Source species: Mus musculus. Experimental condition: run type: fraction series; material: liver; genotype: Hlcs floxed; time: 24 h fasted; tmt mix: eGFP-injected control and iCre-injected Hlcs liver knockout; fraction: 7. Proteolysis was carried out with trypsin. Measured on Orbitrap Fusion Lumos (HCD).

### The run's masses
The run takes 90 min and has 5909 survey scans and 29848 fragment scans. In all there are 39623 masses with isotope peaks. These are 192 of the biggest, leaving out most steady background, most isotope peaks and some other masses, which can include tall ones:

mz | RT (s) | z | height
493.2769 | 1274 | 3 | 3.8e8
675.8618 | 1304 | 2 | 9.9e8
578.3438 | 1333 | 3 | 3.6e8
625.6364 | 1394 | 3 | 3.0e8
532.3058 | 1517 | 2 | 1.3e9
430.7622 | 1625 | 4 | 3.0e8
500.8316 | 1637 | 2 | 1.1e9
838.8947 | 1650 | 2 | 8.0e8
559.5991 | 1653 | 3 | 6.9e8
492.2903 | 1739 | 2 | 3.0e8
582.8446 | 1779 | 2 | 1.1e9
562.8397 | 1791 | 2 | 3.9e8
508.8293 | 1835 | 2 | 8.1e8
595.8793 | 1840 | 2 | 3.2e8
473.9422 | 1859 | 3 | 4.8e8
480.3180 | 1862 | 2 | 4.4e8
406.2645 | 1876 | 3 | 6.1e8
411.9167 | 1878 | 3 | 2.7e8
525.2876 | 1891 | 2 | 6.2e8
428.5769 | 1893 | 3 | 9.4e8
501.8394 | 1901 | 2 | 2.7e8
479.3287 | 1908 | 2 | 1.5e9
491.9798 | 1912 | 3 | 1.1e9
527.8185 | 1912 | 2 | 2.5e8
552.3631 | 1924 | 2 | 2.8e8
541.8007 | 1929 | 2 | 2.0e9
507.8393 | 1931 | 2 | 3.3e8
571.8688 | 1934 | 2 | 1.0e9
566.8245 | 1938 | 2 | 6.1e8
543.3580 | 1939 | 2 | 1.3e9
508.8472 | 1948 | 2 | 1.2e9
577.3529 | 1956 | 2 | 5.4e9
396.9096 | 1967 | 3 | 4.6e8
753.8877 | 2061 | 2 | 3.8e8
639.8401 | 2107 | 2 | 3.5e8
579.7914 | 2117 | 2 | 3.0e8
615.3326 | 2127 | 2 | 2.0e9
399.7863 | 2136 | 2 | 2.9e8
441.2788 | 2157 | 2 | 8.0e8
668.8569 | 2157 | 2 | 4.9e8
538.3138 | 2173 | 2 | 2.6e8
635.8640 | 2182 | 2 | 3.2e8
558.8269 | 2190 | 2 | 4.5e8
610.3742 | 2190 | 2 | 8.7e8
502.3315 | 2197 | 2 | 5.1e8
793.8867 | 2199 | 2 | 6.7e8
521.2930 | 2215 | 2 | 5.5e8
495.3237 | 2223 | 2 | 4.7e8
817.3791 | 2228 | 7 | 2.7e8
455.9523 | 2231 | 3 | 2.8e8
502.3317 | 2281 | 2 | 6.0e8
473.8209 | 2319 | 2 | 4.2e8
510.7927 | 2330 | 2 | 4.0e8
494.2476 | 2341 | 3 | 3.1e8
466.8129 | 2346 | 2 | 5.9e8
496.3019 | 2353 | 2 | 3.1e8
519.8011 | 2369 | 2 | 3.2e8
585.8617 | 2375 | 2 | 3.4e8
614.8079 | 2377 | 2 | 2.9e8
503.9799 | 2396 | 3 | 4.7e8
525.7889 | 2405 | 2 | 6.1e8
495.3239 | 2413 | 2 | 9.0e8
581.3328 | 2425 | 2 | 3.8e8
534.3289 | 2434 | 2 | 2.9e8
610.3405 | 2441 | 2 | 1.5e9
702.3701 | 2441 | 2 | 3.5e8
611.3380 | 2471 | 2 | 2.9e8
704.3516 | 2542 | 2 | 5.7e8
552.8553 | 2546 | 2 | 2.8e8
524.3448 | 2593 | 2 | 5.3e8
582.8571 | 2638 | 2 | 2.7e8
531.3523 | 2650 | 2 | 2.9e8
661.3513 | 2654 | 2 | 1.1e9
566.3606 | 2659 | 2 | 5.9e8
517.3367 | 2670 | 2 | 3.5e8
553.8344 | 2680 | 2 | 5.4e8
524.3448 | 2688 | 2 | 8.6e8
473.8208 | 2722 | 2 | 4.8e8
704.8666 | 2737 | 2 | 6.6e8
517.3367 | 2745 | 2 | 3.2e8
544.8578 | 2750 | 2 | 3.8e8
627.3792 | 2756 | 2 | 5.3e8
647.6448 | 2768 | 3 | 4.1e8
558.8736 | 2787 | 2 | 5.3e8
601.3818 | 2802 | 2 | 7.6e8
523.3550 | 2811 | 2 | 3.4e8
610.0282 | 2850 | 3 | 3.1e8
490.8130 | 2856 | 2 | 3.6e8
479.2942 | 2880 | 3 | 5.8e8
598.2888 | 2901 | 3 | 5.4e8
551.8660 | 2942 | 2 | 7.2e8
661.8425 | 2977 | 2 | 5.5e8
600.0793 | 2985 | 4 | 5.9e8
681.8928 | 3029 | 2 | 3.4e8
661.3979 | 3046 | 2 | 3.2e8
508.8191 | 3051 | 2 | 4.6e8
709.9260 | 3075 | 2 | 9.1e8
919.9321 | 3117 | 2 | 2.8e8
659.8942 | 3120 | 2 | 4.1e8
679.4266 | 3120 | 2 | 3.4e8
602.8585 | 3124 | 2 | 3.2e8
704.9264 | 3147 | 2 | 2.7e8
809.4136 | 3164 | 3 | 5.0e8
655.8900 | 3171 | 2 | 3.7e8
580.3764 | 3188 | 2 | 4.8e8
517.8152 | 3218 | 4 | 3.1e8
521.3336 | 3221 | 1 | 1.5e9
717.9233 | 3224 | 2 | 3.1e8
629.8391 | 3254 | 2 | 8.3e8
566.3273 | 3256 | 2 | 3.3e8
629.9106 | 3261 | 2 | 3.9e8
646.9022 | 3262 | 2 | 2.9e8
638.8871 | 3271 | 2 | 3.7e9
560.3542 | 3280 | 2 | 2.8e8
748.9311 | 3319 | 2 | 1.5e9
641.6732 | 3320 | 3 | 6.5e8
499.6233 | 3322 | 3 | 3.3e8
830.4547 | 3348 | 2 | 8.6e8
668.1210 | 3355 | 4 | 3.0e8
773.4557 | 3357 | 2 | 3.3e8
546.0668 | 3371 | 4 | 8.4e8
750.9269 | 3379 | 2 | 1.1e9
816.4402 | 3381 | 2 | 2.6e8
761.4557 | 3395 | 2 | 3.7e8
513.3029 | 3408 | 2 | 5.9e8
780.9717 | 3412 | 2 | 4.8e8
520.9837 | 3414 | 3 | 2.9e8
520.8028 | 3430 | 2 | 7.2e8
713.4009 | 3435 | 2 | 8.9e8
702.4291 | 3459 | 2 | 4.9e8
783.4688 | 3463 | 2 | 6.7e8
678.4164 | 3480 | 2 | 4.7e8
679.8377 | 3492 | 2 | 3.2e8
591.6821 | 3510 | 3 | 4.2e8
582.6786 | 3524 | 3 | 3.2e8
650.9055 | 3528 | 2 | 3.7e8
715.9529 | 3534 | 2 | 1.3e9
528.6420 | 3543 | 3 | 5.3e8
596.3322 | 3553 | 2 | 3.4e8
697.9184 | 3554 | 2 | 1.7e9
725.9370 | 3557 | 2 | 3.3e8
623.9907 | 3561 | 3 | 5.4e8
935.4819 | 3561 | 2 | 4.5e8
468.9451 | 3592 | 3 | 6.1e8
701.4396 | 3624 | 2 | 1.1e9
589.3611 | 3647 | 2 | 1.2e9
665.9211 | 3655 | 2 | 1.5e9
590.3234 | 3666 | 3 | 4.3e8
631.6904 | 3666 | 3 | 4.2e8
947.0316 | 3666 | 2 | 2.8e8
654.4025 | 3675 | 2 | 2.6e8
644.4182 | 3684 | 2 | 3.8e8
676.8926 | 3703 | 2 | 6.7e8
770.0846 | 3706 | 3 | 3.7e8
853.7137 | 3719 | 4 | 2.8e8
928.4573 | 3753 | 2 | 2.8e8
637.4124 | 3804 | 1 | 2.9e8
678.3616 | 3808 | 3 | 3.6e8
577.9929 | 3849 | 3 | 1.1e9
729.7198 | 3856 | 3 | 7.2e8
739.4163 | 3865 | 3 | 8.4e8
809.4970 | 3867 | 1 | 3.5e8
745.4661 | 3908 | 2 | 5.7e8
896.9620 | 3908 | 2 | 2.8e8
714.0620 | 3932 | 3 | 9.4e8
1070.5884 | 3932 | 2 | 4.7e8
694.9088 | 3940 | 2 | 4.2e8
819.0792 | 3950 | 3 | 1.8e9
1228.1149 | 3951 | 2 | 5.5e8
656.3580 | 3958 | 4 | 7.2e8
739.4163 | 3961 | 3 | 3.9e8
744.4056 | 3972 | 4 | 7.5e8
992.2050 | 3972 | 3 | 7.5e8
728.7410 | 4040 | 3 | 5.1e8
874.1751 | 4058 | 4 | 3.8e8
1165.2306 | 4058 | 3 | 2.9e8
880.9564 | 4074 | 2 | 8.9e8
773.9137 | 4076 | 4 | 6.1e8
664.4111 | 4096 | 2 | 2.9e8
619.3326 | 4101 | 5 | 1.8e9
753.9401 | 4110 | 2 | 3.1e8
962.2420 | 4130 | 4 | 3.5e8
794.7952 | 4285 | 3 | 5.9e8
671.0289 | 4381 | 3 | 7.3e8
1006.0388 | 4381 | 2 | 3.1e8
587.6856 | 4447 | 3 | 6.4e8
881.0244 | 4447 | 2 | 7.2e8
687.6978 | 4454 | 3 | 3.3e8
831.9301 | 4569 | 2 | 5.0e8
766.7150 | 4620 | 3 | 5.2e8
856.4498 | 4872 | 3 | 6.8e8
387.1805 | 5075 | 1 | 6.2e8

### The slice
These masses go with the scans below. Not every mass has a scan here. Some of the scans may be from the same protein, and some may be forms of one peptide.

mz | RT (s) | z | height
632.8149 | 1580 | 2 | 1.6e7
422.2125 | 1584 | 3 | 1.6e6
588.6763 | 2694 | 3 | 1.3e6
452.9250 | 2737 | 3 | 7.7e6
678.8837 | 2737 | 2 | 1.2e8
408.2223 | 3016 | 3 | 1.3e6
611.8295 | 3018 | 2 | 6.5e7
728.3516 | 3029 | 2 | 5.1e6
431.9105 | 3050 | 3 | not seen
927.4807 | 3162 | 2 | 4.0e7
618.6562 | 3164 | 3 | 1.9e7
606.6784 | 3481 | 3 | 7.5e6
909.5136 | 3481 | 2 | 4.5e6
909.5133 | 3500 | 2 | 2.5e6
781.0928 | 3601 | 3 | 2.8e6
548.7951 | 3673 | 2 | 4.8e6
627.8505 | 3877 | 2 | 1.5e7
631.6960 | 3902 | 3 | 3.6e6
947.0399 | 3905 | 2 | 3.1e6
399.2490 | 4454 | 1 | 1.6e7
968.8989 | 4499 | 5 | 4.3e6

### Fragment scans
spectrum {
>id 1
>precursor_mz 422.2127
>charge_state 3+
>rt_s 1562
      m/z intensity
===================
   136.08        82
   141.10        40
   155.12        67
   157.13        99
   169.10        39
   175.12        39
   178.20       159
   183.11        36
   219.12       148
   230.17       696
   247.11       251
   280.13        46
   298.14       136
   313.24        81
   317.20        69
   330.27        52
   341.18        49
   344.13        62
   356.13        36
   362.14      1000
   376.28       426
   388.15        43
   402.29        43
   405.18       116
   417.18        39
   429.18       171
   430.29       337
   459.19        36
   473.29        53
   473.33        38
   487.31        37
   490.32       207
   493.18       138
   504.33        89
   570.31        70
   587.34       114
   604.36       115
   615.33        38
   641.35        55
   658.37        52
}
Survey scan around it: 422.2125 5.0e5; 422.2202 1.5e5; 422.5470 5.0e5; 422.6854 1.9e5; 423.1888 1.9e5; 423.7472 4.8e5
Assigned peaks: 376.28 y1; 490.32 y2; 604.36 y3; 247.11 b2; 362.14 b3; 493.18 b4; 473.29 y2-NH3; 587.34 y3-NH3; 658.37 y4-NH3; 183.11 b2-CH4SO; 298.14 b3-CH4SO; 344.13 b3-H2O; 429.18 b4-CH4SO; 219.12 a2; 141.10 int PA-CO; 169.10 int PA; 230.17 tag ion
Top hit: M(+15.99)VDMPANNK(+229.16), 99%
From: Methyltransferase-like 26 (Mettl26, Q9DCS2)

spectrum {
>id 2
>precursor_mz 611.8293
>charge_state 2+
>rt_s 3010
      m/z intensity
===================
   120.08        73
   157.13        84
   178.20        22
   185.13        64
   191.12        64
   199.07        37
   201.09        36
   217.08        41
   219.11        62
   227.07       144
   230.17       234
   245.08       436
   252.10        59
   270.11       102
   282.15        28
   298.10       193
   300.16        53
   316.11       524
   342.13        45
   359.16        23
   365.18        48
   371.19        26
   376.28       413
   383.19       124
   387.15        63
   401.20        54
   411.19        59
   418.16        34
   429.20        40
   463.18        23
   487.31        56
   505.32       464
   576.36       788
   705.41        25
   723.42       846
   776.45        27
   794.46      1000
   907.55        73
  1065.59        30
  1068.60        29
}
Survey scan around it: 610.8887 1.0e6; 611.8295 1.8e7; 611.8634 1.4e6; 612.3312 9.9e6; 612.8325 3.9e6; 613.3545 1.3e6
Assigned peaks: 376.28 y1; 505.32 y2; 576.36 y3; 723.42 y4; 794.46 y5; 907.55 y6; 245.08 b2; 316.11 b3; 429.20 b4; 487.31 y2-H2O; 705.41 y4-H2O; 776.45 y5-H2O; 227.07 b2-H2O; 298.10 b3-H2O; 411.19 b4-H2O; 217.08 a2; 401.20 a4; 157.13 int AI-CO; 185.13 int AI; 191.12 int AF-CO; 201.09 int AE; 219.11 int AF; 300.16 int DAI; 371.19 int DAIA; 120.08 imm. F; 230.17 tag ion
Top hit: EDAIAFAEK(+229.16), 99%
From: NADH dehydrogenase [ubiquinone] iron-sulfur protein 4, mitochondrial (Ndufs4, Q9CXZ1)

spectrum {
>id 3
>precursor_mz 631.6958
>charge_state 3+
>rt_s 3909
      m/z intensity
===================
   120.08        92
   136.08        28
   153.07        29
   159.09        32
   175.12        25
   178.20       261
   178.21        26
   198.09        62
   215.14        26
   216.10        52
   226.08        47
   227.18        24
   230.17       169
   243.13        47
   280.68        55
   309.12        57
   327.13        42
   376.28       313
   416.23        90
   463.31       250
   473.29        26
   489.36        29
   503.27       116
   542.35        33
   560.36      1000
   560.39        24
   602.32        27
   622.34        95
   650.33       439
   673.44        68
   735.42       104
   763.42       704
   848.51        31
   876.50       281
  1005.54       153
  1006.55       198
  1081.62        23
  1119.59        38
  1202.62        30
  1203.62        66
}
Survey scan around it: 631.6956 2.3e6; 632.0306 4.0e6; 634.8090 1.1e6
Assigned peaks: 376.28 y1; 463.31 y2; 560.36 y3; 280.68 y3++; 673.44 y4; 416.23 b2; 503.27 b3; 650.33 b4; 763.42 b5; 876.50 b6; 1005.54 b7; 1119.59 b8; 542.35 y3-H2O; 1202.62 b9-H2O; 622.34 a4; 735.42 a5; 848.51 a6; 198.09 int NT-H2O; 215.14 int TL; 216.10 int NT; 227.18 int LL; 243.13 int LE; 120.08 imm. F; 230.17 tag ion
Top hit: (+229.16)-ADSFLLENTLPSK(+229.16), 99%
From: Complement C5 (C5, P06684)

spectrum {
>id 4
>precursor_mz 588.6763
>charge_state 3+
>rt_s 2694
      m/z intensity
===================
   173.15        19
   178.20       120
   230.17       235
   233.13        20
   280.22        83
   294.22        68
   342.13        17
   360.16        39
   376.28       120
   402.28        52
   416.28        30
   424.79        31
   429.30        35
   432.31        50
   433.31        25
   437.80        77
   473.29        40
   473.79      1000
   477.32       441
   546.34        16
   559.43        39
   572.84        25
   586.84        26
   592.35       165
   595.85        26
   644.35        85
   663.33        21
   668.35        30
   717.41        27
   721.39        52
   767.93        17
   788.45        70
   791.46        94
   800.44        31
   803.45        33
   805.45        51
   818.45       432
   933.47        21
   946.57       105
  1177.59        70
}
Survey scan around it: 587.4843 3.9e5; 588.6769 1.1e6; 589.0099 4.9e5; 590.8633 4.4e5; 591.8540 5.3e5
Assigned peaks: 376.28 y1; 477.32 y2; 592.35 y3; 721.39 y4; 818.45 y5; 933.47 y6; 1177.59 y8; 294.22 b1++; 416.28 b3++; 946.57 b4; 473.79 b4++; 586.84 b6++; 644.35 b7++; 800.44 y5-H2O; 559.43 a1; 342.13 int DPE; 360.16 int PFD; 230.17 tag ion
Top hit: (+229.16)-K(+229.16)PFDPEN(+0.98)TK(+229.16), 99%
From: Alpha-1-antitrypsin 1-5 (Serpina1e, Q00898)

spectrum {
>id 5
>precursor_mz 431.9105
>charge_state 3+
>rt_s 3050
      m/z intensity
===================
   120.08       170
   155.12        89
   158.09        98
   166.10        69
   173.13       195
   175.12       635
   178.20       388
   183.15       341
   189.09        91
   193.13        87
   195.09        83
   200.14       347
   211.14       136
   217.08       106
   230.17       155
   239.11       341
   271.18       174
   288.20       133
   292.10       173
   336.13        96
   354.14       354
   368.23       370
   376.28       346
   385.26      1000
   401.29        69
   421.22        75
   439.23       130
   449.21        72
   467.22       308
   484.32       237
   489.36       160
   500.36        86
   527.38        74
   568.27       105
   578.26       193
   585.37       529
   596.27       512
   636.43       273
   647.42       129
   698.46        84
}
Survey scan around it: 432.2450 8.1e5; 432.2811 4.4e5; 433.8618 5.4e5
Assigned peaks: 175.12 y1; 288.20 y2; 385.26 y3; 193.13 y3++; 484.32 y4; 585.37 y5; 698.46 y6; 239.11 b2; 354.14 b3; 467.22 b4; 596.27 b5; 158.09 y1-NH3; 271.18 y2-NH3; 368.23 y3-NH3; 336.13 b3-H2O; 449.21 b4-H2O; 578.26 b5-H2O; 439.23 a4; 568.27 a5; 183.15 int PI-CO; 189.09 int TD-CO; 211.14 int PI; 217.08 int TD
Top hit: HTDLEITVPIR, 99%
From: Phosphoinositide 3-kinase adapter protein 1 (Pik3ap1, Q9EQ32)

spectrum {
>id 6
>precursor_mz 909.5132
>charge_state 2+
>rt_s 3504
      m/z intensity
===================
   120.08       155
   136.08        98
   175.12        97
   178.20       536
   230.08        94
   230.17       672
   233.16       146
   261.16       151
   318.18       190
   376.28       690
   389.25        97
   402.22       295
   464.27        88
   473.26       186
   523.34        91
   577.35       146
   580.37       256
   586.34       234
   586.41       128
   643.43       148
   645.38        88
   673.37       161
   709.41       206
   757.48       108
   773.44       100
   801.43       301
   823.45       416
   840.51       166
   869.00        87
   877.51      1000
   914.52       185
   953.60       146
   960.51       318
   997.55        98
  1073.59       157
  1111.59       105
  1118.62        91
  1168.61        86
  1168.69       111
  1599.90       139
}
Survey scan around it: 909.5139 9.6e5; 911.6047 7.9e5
Assigned peaks: 376.28 y1; 586.41 y3; 643.43 y4; 757.48 y5; 402.22 b2; 473.26 b3; 586.34 b4; 673.37 b5; 801.43 b6; 914.52 b7; 840.51 y6-CH4SO; 953.60 y7-CH4SO; 1168.69 y9-CH4SO; 997.55 b8-CH4SO; 1111.59 b9-CH4SO; 1168.61 b10-CH4SO; 645.38 a5; 773.44 a6; 877.51 prec-CH4SO++; 230.17 tag ion
Top hit: (+229.16)-GDALSQLM(+15.99)NGPIK(+229.16), 99%
From: Retinoid-inducible serine carboxypeptidase (Scpep1, Q920A5)

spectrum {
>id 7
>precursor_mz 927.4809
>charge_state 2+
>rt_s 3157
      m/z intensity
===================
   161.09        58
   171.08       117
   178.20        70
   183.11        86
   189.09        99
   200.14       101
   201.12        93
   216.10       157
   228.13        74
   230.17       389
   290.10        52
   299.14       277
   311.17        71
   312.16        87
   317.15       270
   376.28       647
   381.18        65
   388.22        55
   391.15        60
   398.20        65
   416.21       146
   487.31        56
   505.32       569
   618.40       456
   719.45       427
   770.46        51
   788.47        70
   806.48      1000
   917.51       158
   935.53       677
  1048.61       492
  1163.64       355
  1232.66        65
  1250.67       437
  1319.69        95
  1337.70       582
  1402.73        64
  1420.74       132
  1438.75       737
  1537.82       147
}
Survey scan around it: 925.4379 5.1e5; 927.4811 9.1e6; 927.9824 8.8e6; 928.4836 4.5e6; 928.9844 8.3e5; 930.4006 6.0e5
Assigned peaks: 376.28 y1; 505.32 y2; 618.40 y3; 719.45 y4; 806.48 y5; 935.53 y6; 1048.61 y7; 1163.64 y8; 1250.67 y9; 1337.70 y10; 1438.75 y11; 1537.82 y12; 189.09 b2; 317.15 b3; 416.21 b4; 487.31 y2-H2O; 788.47 y5-H2O; 917.51 y6-H2O; 1232.66 y9-H2O; 1319.69 y10-H2O; 1420.74 y11-H2O; 171.08 b2-H2O; 299.14 b3-H2O; 398.20 b4-H2O; 161.09 a2; 388.22 a4; 183.11 int VT-H2O; 200.14 int QV-CO; 201.12 int VT; 216.10 int SQ; 228.13 int QV; 290.10 int SSD; 391.15 int TSSD; 230.17 tag ion
Top hit: TSQVTSSDLESTLEK(+229.16), 99%
From: Leucine-rich PPR motif-containing protein, mitochondrial (Lrpprc, Q6PB66)

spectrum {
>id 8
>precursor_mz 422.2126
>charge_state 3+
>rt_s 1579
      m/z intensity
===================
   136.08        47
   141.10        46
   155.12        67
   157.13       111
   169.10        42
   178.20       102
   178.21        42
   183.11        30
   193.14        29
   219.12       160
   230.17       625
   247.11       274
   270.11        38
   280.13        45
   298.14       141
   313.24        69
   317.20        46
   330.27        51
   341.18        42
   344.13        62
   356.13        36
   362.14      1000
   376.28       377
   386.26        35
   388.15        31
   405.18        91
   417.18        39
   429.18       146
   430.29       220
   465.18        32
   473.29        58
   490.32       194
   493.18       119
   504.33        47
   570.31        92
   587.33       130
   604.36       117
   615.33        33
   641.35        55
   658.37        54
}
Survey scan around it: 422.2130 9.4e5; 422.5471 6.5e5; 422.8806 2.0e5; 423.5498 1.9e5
Same precursor as scan 1 and at about the same time. Shared peaks include that scan's b2, b3, b4, y1, y2 and y3.
Assigned peaks: 376.28 y1; 490.32 y2; 604.36 y3; 247.11 b2; 362.14 b3; 493.18 b4; 473.29 y2-NH3; 587.33 y3-NH3; 658.37 y4-NH3; 183.11 b2-CH4SO; 298.14 b3-CH4SO; 344.13 b3-H2O; 429.18 b4-CH4SO; 219.12 a2; 465.18 a4; 141.10 int PA-CO; 169.10 int PA; 230.17 tag ion
Top hit: M(+15.99)VDMPANNK(+229.16), 99%
From: Methyltransferase-like 26 (Mettl26, Q9DCS2)

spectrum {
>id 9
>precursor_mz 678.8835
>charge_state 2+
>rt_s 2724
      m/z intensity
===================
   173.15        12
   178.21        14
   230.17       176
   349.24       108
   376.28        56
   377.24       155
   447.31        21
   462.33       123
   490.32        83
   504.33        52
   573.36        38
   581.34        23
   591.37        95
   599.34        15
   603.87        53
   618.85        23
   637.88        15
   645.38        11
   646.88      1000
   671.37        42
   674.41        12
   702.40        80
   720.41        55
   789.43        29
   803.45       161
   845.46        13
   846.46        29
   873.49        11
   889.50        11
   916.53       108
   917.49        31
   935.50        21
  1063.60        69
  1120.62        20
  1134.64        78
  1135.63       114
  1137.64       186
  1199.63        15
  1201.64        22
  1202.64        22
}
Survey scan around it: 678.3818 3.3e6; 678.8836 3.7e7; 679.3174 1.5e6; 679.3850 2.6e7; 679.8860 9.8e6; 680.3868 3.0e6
Assigned peaks: 376.28 y1; 447.31 y2; 504.33 y3; 591.37 y4; 720.41 y5; 377.24 b1; 490.32 b2; 573.36 y4-H2O; 702.40 y5-H2O; 803.45 y6-CH4SO; 916.53 y7-CH4SO; 789.43 b5-CH4SO; 846.46 b6-CH4SO; 917.49 b7-CH4SO; 349.24 a1; 462.33 a2; 646.88 prec-CH4SO++; 230.17 tag ion
Top hit: (+229.16)-FIM(+15.99)ESGAK(+229.16), 99%
From: Small ribosomal subunit protein uS3 (Rps3, P62908)

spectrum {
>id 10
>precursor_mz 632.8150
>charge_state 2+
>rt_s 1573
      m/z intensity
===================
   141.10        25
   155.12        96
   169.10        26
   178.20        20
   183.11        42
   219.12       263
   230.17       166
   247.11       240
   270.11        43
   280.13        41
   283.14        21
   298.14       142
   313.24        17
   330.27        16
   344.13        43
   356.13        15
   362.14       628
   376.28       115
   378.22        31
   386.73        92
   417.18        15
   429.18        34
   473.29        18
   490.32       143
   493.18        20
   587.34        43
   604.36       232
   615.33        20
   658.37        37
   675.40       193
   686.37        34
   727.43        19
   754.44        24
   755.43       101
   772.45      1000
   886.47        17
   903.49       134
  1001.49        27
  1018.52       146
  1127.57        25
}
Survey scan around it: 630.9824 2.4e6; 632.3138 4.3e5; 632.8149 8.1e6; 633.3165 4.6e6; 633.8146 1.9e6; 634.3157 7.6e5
The same neutral mass as scan 8, at another charge and at about the same time. Shared peaks include that scan's b2, b3, b4, y1, y2 and y3.
Assigned peaks: 376.28 y1; 490.32 y2; 604.36 y3; 675.40 y4; 772.45 y5; 386.73 y5++; 903.49 y6; 1018.52 y7; 247.11 b2; 362.14 b3; 493.18 b4; 473.29 y2-NH3; 587.34 y3-NH3; 658.37 y4-NH3; 755.43 y5-NH3; 378.22 y5-NH3++; 886.47 y6-NH3; 1001.49 y7-NH3; 183.11 b2-CH4SO; 298.14 b3-CH4SO; 344.13 b3-H2O; 429.18 b4-CH4SO; 219.12 a2; 141.10 int PA-CO; 169.10 int PA; 283.14 int PAN; 230.17 tag ion
Top hit: M(+15.99)VDMPANNK(+229.16), 99%
From: Methyltransferase-like 26 (Mettl26, Q9DCS2)

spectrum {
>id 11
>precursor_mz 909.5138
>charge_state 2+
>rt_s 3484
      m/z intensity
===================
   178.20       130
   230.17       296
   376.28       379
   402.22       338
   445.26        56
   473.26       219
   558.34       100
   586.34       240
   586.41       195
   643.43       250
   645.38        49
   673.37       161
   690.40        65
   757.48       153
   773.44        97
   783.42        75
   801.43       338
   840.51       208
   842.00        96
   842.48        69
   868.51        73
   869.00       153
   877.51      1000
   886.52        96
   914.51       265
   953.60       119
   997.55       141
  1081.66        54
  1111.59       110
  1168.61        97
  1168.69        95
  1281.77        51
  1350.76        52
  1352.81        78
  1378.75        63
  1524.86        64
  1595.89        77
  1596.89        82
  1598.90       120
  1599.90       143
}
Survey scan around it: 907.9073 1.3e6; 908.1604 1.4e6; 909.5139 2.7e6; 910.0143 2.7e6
Same precursor as scan 6 and at about the same time. Recurring here: that scan's b4, b5, b6, b7, y1, y3, y4 and y5.
Assigned peaks: 376.28 y1; 586.41 y3; 643.43 y4; 757.48 y5; 402.22 b2; 473.26 b3; 586.34 b4; 673.37 b5; 801.43 b6; 914.51 b7; 840.51 y6-CH4SO; 953.60 y7-CH4SO; 1081.66 y8-CH4SO; 1168.69 y9-CH4SO; 1281.77 y10-CH4SO; 1352.81 y11-CH4SO; 783.42 b6-H2O; 997.55 b8-CH4SO; 1111.59 b9-CH4SO; 1168.61 b10-CH4SO; 1378.75 b12-CH4SO; 445.26 a3; 558.34 a4; 645.38 a5; 773.44 a6; 886.52 a7; 877.51 prec-CH4SO++; 230.17 tag ion
Top hit: (+229.16)-GDALSQLM(+15.99)NGPIK(+229.16), 99%
From: Retinoid-inducible serine carboxypeptidase (Scpep1, Q920A5)

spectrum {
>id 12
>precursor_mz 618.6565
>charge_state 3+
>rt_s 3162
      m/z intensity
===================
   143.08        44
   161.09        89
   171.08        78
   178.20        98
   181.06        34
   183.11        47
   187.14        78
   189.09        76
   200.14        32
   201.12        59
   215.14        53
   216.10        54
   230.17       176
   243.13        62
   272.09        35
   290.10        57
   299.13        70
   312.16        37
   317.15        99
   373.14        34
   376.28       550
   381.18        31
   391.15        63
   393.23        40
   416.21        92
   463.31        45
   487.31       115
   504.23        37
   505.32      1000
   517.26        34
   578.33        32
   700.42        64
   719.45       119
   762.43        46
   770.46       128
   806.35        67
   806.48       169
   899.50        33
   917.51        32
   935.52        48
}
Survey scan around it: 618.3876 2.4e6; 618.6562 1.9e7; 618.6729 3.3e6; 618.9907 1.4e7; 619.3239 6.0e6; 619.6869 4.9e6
The same neutral mass as scan 7, at another charge and at about the same time. The peaks in common include that scan's b2, b3, b4, y1, y2, y4, y5 and y6.
Assigned peaks: 376.28 y1; 505.32 y2; 719.45 y4; 806.48 y5; 935.52 y6; 189.09 b2; 317.15 b3; 416.21 b4; 517.26 b5; 806.35 b8; 487.31 y2-H2O; 917.51 y6-H2O; 171.08 b2-H2O; 299.13 b3-H2O; 161.09 a2; 183.11 int VT-H2O; 187.14 int TL-CO; 201.12 int VT; 215.14 int TL; 216.10 int SQ; 243.13 int LE; 272.09 int SSD-H2O; 290.10 int SSD; 391.15 int TSSD; 230.17 tag ion
Top hit: TSQVTSSDLESTLEK(+229.16), 99%
From: Leucine-rich PPR motif-containing protein, mitochondrial (Lrpprc, Q6PB66)

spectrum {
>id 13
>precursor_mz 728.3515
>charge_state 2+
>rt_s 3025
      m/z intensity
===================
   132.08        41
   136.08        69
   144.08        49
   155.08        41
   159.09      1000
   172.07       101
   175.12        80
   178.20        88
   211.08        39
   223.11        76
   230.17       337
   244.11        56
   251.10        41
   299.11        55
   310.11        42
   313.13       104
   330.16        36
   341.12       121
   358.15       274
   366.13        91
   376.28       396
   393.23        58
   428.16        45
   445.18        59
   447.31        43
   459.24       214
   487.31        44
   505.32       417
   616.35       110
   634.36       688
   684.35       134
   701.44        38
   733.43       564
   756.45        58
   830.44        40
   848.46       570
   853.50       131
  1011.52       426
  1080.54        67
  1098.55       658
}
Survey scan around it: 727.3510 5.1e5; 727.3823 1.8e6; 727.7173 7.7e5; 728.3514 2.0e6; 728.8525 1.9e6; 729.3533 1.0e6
Assigned peaks: 376.28 y1; 505.32 y2; 634.36 y3; 733.43 y4; 848.46 y5; 1011.52 y6; 1098.55 y7; 172.07 b2; 358.15 b3; 445.18 b4; 487.31 y2-H2O; 616.35 y3-H2O; 830.44 y5-H2O; 1080.54 y7-H2O; 341.12 b3-NH3; 428.16 b4-NH3; 144.08 a2; 330.16 a3; 223.11 int SY-CO; 244.11 int GW; 251.10 int SY; 366.13 int SYD; 136.08 imm. Y; 159.09 imm. W; 230.17 tag ion
Top hit: NGWSYDVEEK(+229.16), 99%
From: NADH dehydrogenase [ubiquinone] iron-sulfur protein 4, mitochondrial (Ndufs4, Q9CXZ1)

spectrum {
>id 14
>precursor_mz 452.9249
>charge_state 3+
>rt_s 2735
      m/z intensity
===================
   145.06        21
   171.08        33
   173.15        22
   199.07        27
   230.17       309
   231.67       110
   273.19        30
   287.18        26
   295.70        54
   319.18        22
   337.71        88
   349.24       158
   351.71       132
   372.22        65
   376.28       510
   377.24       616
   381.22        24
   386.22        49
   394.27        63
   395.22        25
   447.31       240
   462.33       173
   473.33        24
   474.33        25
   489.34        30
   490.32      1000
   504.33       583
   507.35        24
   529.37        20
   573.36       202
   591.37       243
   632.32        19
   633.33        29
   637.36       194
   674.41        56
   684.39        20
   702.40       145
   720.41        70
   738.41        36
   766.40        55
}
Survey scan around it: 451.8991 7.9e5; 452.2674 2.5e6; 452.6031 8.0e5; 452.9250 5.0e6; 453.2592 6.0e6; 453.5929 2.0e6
The same neutral mass as scan 9, in a different charge state and at about the same time. Shared peaks include scan 9's b1, b2, y1, y2, y3, y4 and y5.
Assigned peaks: 376.28 y1; 447.31 y2; 504.33 y3; 591.37 y4; 720.41 y5; 377.24 b1; 490.32 b2; 637.36 b3; 766.40 b4; 573.36 y4-H2O; 287.18 y4-H2O++; 702.40 y5-H2O; 351.71 y5-H2O++; 349.24 a1; 462.33 a2; 738.41 a4; 145.06 int SG; 230.17 tag ion
Top hit: (+229.16)-FIM(+15.99)ESGAK(+229.16), 99%
From: Small ribosomal subunit protein uS3 (Rps3, P62908)

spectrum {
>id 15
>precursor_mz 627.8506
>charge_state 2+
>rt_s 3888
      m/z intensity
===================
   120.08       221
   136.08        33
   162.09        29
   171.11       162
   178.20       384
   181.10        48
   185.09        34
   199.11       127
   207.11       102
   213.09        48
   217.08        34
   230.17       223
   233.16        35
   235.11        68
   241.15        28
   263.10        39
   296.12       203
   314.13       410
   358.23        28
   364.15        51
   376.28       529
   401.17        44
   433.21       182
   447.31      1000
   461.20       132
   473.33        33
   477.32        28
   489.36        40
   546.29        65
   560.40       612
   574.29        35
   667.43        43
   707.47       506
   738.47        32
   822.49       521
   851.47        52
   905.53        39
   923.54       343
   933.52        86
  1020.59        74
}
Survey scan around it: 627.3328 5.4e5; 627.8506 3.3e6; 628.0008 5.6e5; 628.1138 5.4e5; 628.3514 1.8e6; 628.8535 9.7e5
Assigned peaks: 376.28 y1; 447.31 y2; 560.40 y3; 707.47 y4; 822.49 y5; 923.54 y6; 1020.59 y7; 235.11 b2; 433.21 b4; 905.53 y6-H2O; 207.11 a2; 171.11 int PT-CO; 181.10 int PT-H2O; 185.09 int SP; 199.11 int PT; 217.08 int TD; 263.10 int DF; 296.12 int PTD-H2O; 314.13 int PTD; 364.15 int TDF; 401.17 int SPTD; 461.20 int PTDF; 574.29 int PTDFL; 120.08 imm. F; 230.17 tag ion
Top hit: FSPTDFLAK(+229.16), 99%
From: Leucine-rich PPR motif-containing protein, mitochondrial (Lrpprc, Q6PB66)

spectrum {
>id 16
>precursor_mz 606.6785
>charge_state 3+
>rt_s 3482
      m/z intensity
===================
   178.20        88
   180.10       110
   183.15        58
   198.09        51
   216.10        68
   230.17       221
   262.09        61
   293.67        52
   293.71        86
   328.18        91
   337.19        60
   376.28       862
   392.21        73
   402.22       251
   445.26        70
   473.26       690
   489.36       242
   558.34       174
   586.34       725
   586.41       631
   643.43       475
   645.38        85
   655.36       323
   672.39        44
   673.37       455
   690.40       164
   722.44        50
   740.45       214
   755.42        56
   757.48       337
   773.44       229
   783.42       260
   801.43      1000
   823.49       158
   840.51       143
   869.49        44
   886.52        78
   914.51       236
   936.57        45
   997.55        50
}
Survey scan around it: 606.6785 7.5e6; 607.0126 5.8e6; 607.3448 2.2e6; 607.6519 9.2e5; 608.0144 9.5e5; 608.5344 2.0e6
Same neutral mass as scan 11, in a different charge state and at about the same time. Shared peaks include scan 11's b4, b5, b6, b7, y1, y3, y4 and y5.
Assigned peaks: 376.28 y1; 489.36 y2; 586.41 y3; 293.71 y3++; 643.43 y4; 757.48 y5; 402.22 b2; 473.26 b3; 586.34 b4; 673.37 b5; 801.43 b6; 914.51 b7; 740.45 y5-NH3; 840.51 y6-CH4SO; 655.36 b5-H2O; 783.42 b6-H2O; 997.55 b8-CH4SO; 445.26 a3; 558.34 a4; 645.38 a5; 773.44 a6; 886.52 a7; 198.09 int SQ-H2O; 216.10 int SQ; 262.09 int M(+15.99)N; 230.17 tag ion
Top hit: (+229.16)-GDALSQLM(+15.99)NGPIK(+229.16), 99%
From: Retinoid-inducible serine carboxypeptidase (Scpep1, Q920A5)

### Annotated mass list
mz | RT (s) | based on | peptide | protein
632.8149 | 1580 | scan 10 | M(+15.99)VDMPANNK(+229.16) | Mettl26
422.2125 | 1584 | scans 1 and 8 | M(+15.99)VDMPANNK(+229.16) | Mettl26
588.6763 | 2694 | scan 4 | (+229.16)-K(+229.16)PFDPEN(+0.98)TK(+229.16) | Serpina1e
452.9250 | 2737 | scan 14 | (+229.16)-FIM(+15.99)ESGAK(+229.16) | Rps3
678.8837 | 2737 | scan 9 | (+229.16)-FIM(+15.99)ESGAK(+229.16) | Rps3
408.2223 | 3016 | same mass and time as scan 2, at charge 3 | EDAIAFAEK(+229.16) | Ndufs4
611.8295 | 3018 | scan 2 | EDAIAFAEK(+229.16) | Ndufs4
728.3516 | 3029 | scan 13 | NGWSYDVEEK(+229.16) | Ndufs4
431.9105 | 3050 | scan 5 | HTDLEITVPIR | Pik3ap1
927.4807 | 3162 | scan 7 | TSQVTSSDLESTLEK(+229.16) | Lrpprc
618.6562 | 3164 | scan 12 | TSQVTSSDLESTLEK(+229.16) | Lrpprc
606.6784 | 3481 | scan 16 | (+229.16)-GDALSQLM(+15.99)NGPIK(+229.16) | Scpep1
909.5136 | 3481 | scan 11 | (+229.16)-GDALSQLM(+15.99)NGPIK(+229.16) | Scpep1
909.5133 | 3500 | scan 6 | (+229.16)-GDALSQLM(+15.99)NGPIK(+229.16) | Scpep1
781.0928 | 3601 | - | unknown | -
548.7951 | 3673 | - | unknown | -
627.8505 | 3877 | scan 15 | FSPTDFLAK(+229.16) | Lrpprc
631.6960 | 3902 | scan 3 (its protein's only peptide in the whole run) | (+229.16)-ADSFLLENTLPSK(+229.16) | C5 (rests on one peptide)
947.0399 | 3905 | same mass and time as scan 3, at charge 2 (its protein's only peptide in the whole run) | (+229.16)-ADSFLLENTLPSK(+229.16) | C5 (rests on one peptide)
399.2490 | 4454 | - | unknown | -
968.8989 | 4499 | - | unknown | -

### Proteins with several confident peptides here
- Scans 2 and 13: 2 peptides of NADH dehydrogenase [ubiquinone] iron-sulfur protein 4, mitochondrial (Ndufs4, Q9CXZ1). These scans cover residues 132-150 of its 175 residues.
- Scans 7, 12 and 15: 2 peptides of Leucine-rich PPR motif-containing protein, mitochondrial (Lrpprc, Q6PB66). These scans cover residues 178-186 and 655-669 of its 1392 residues.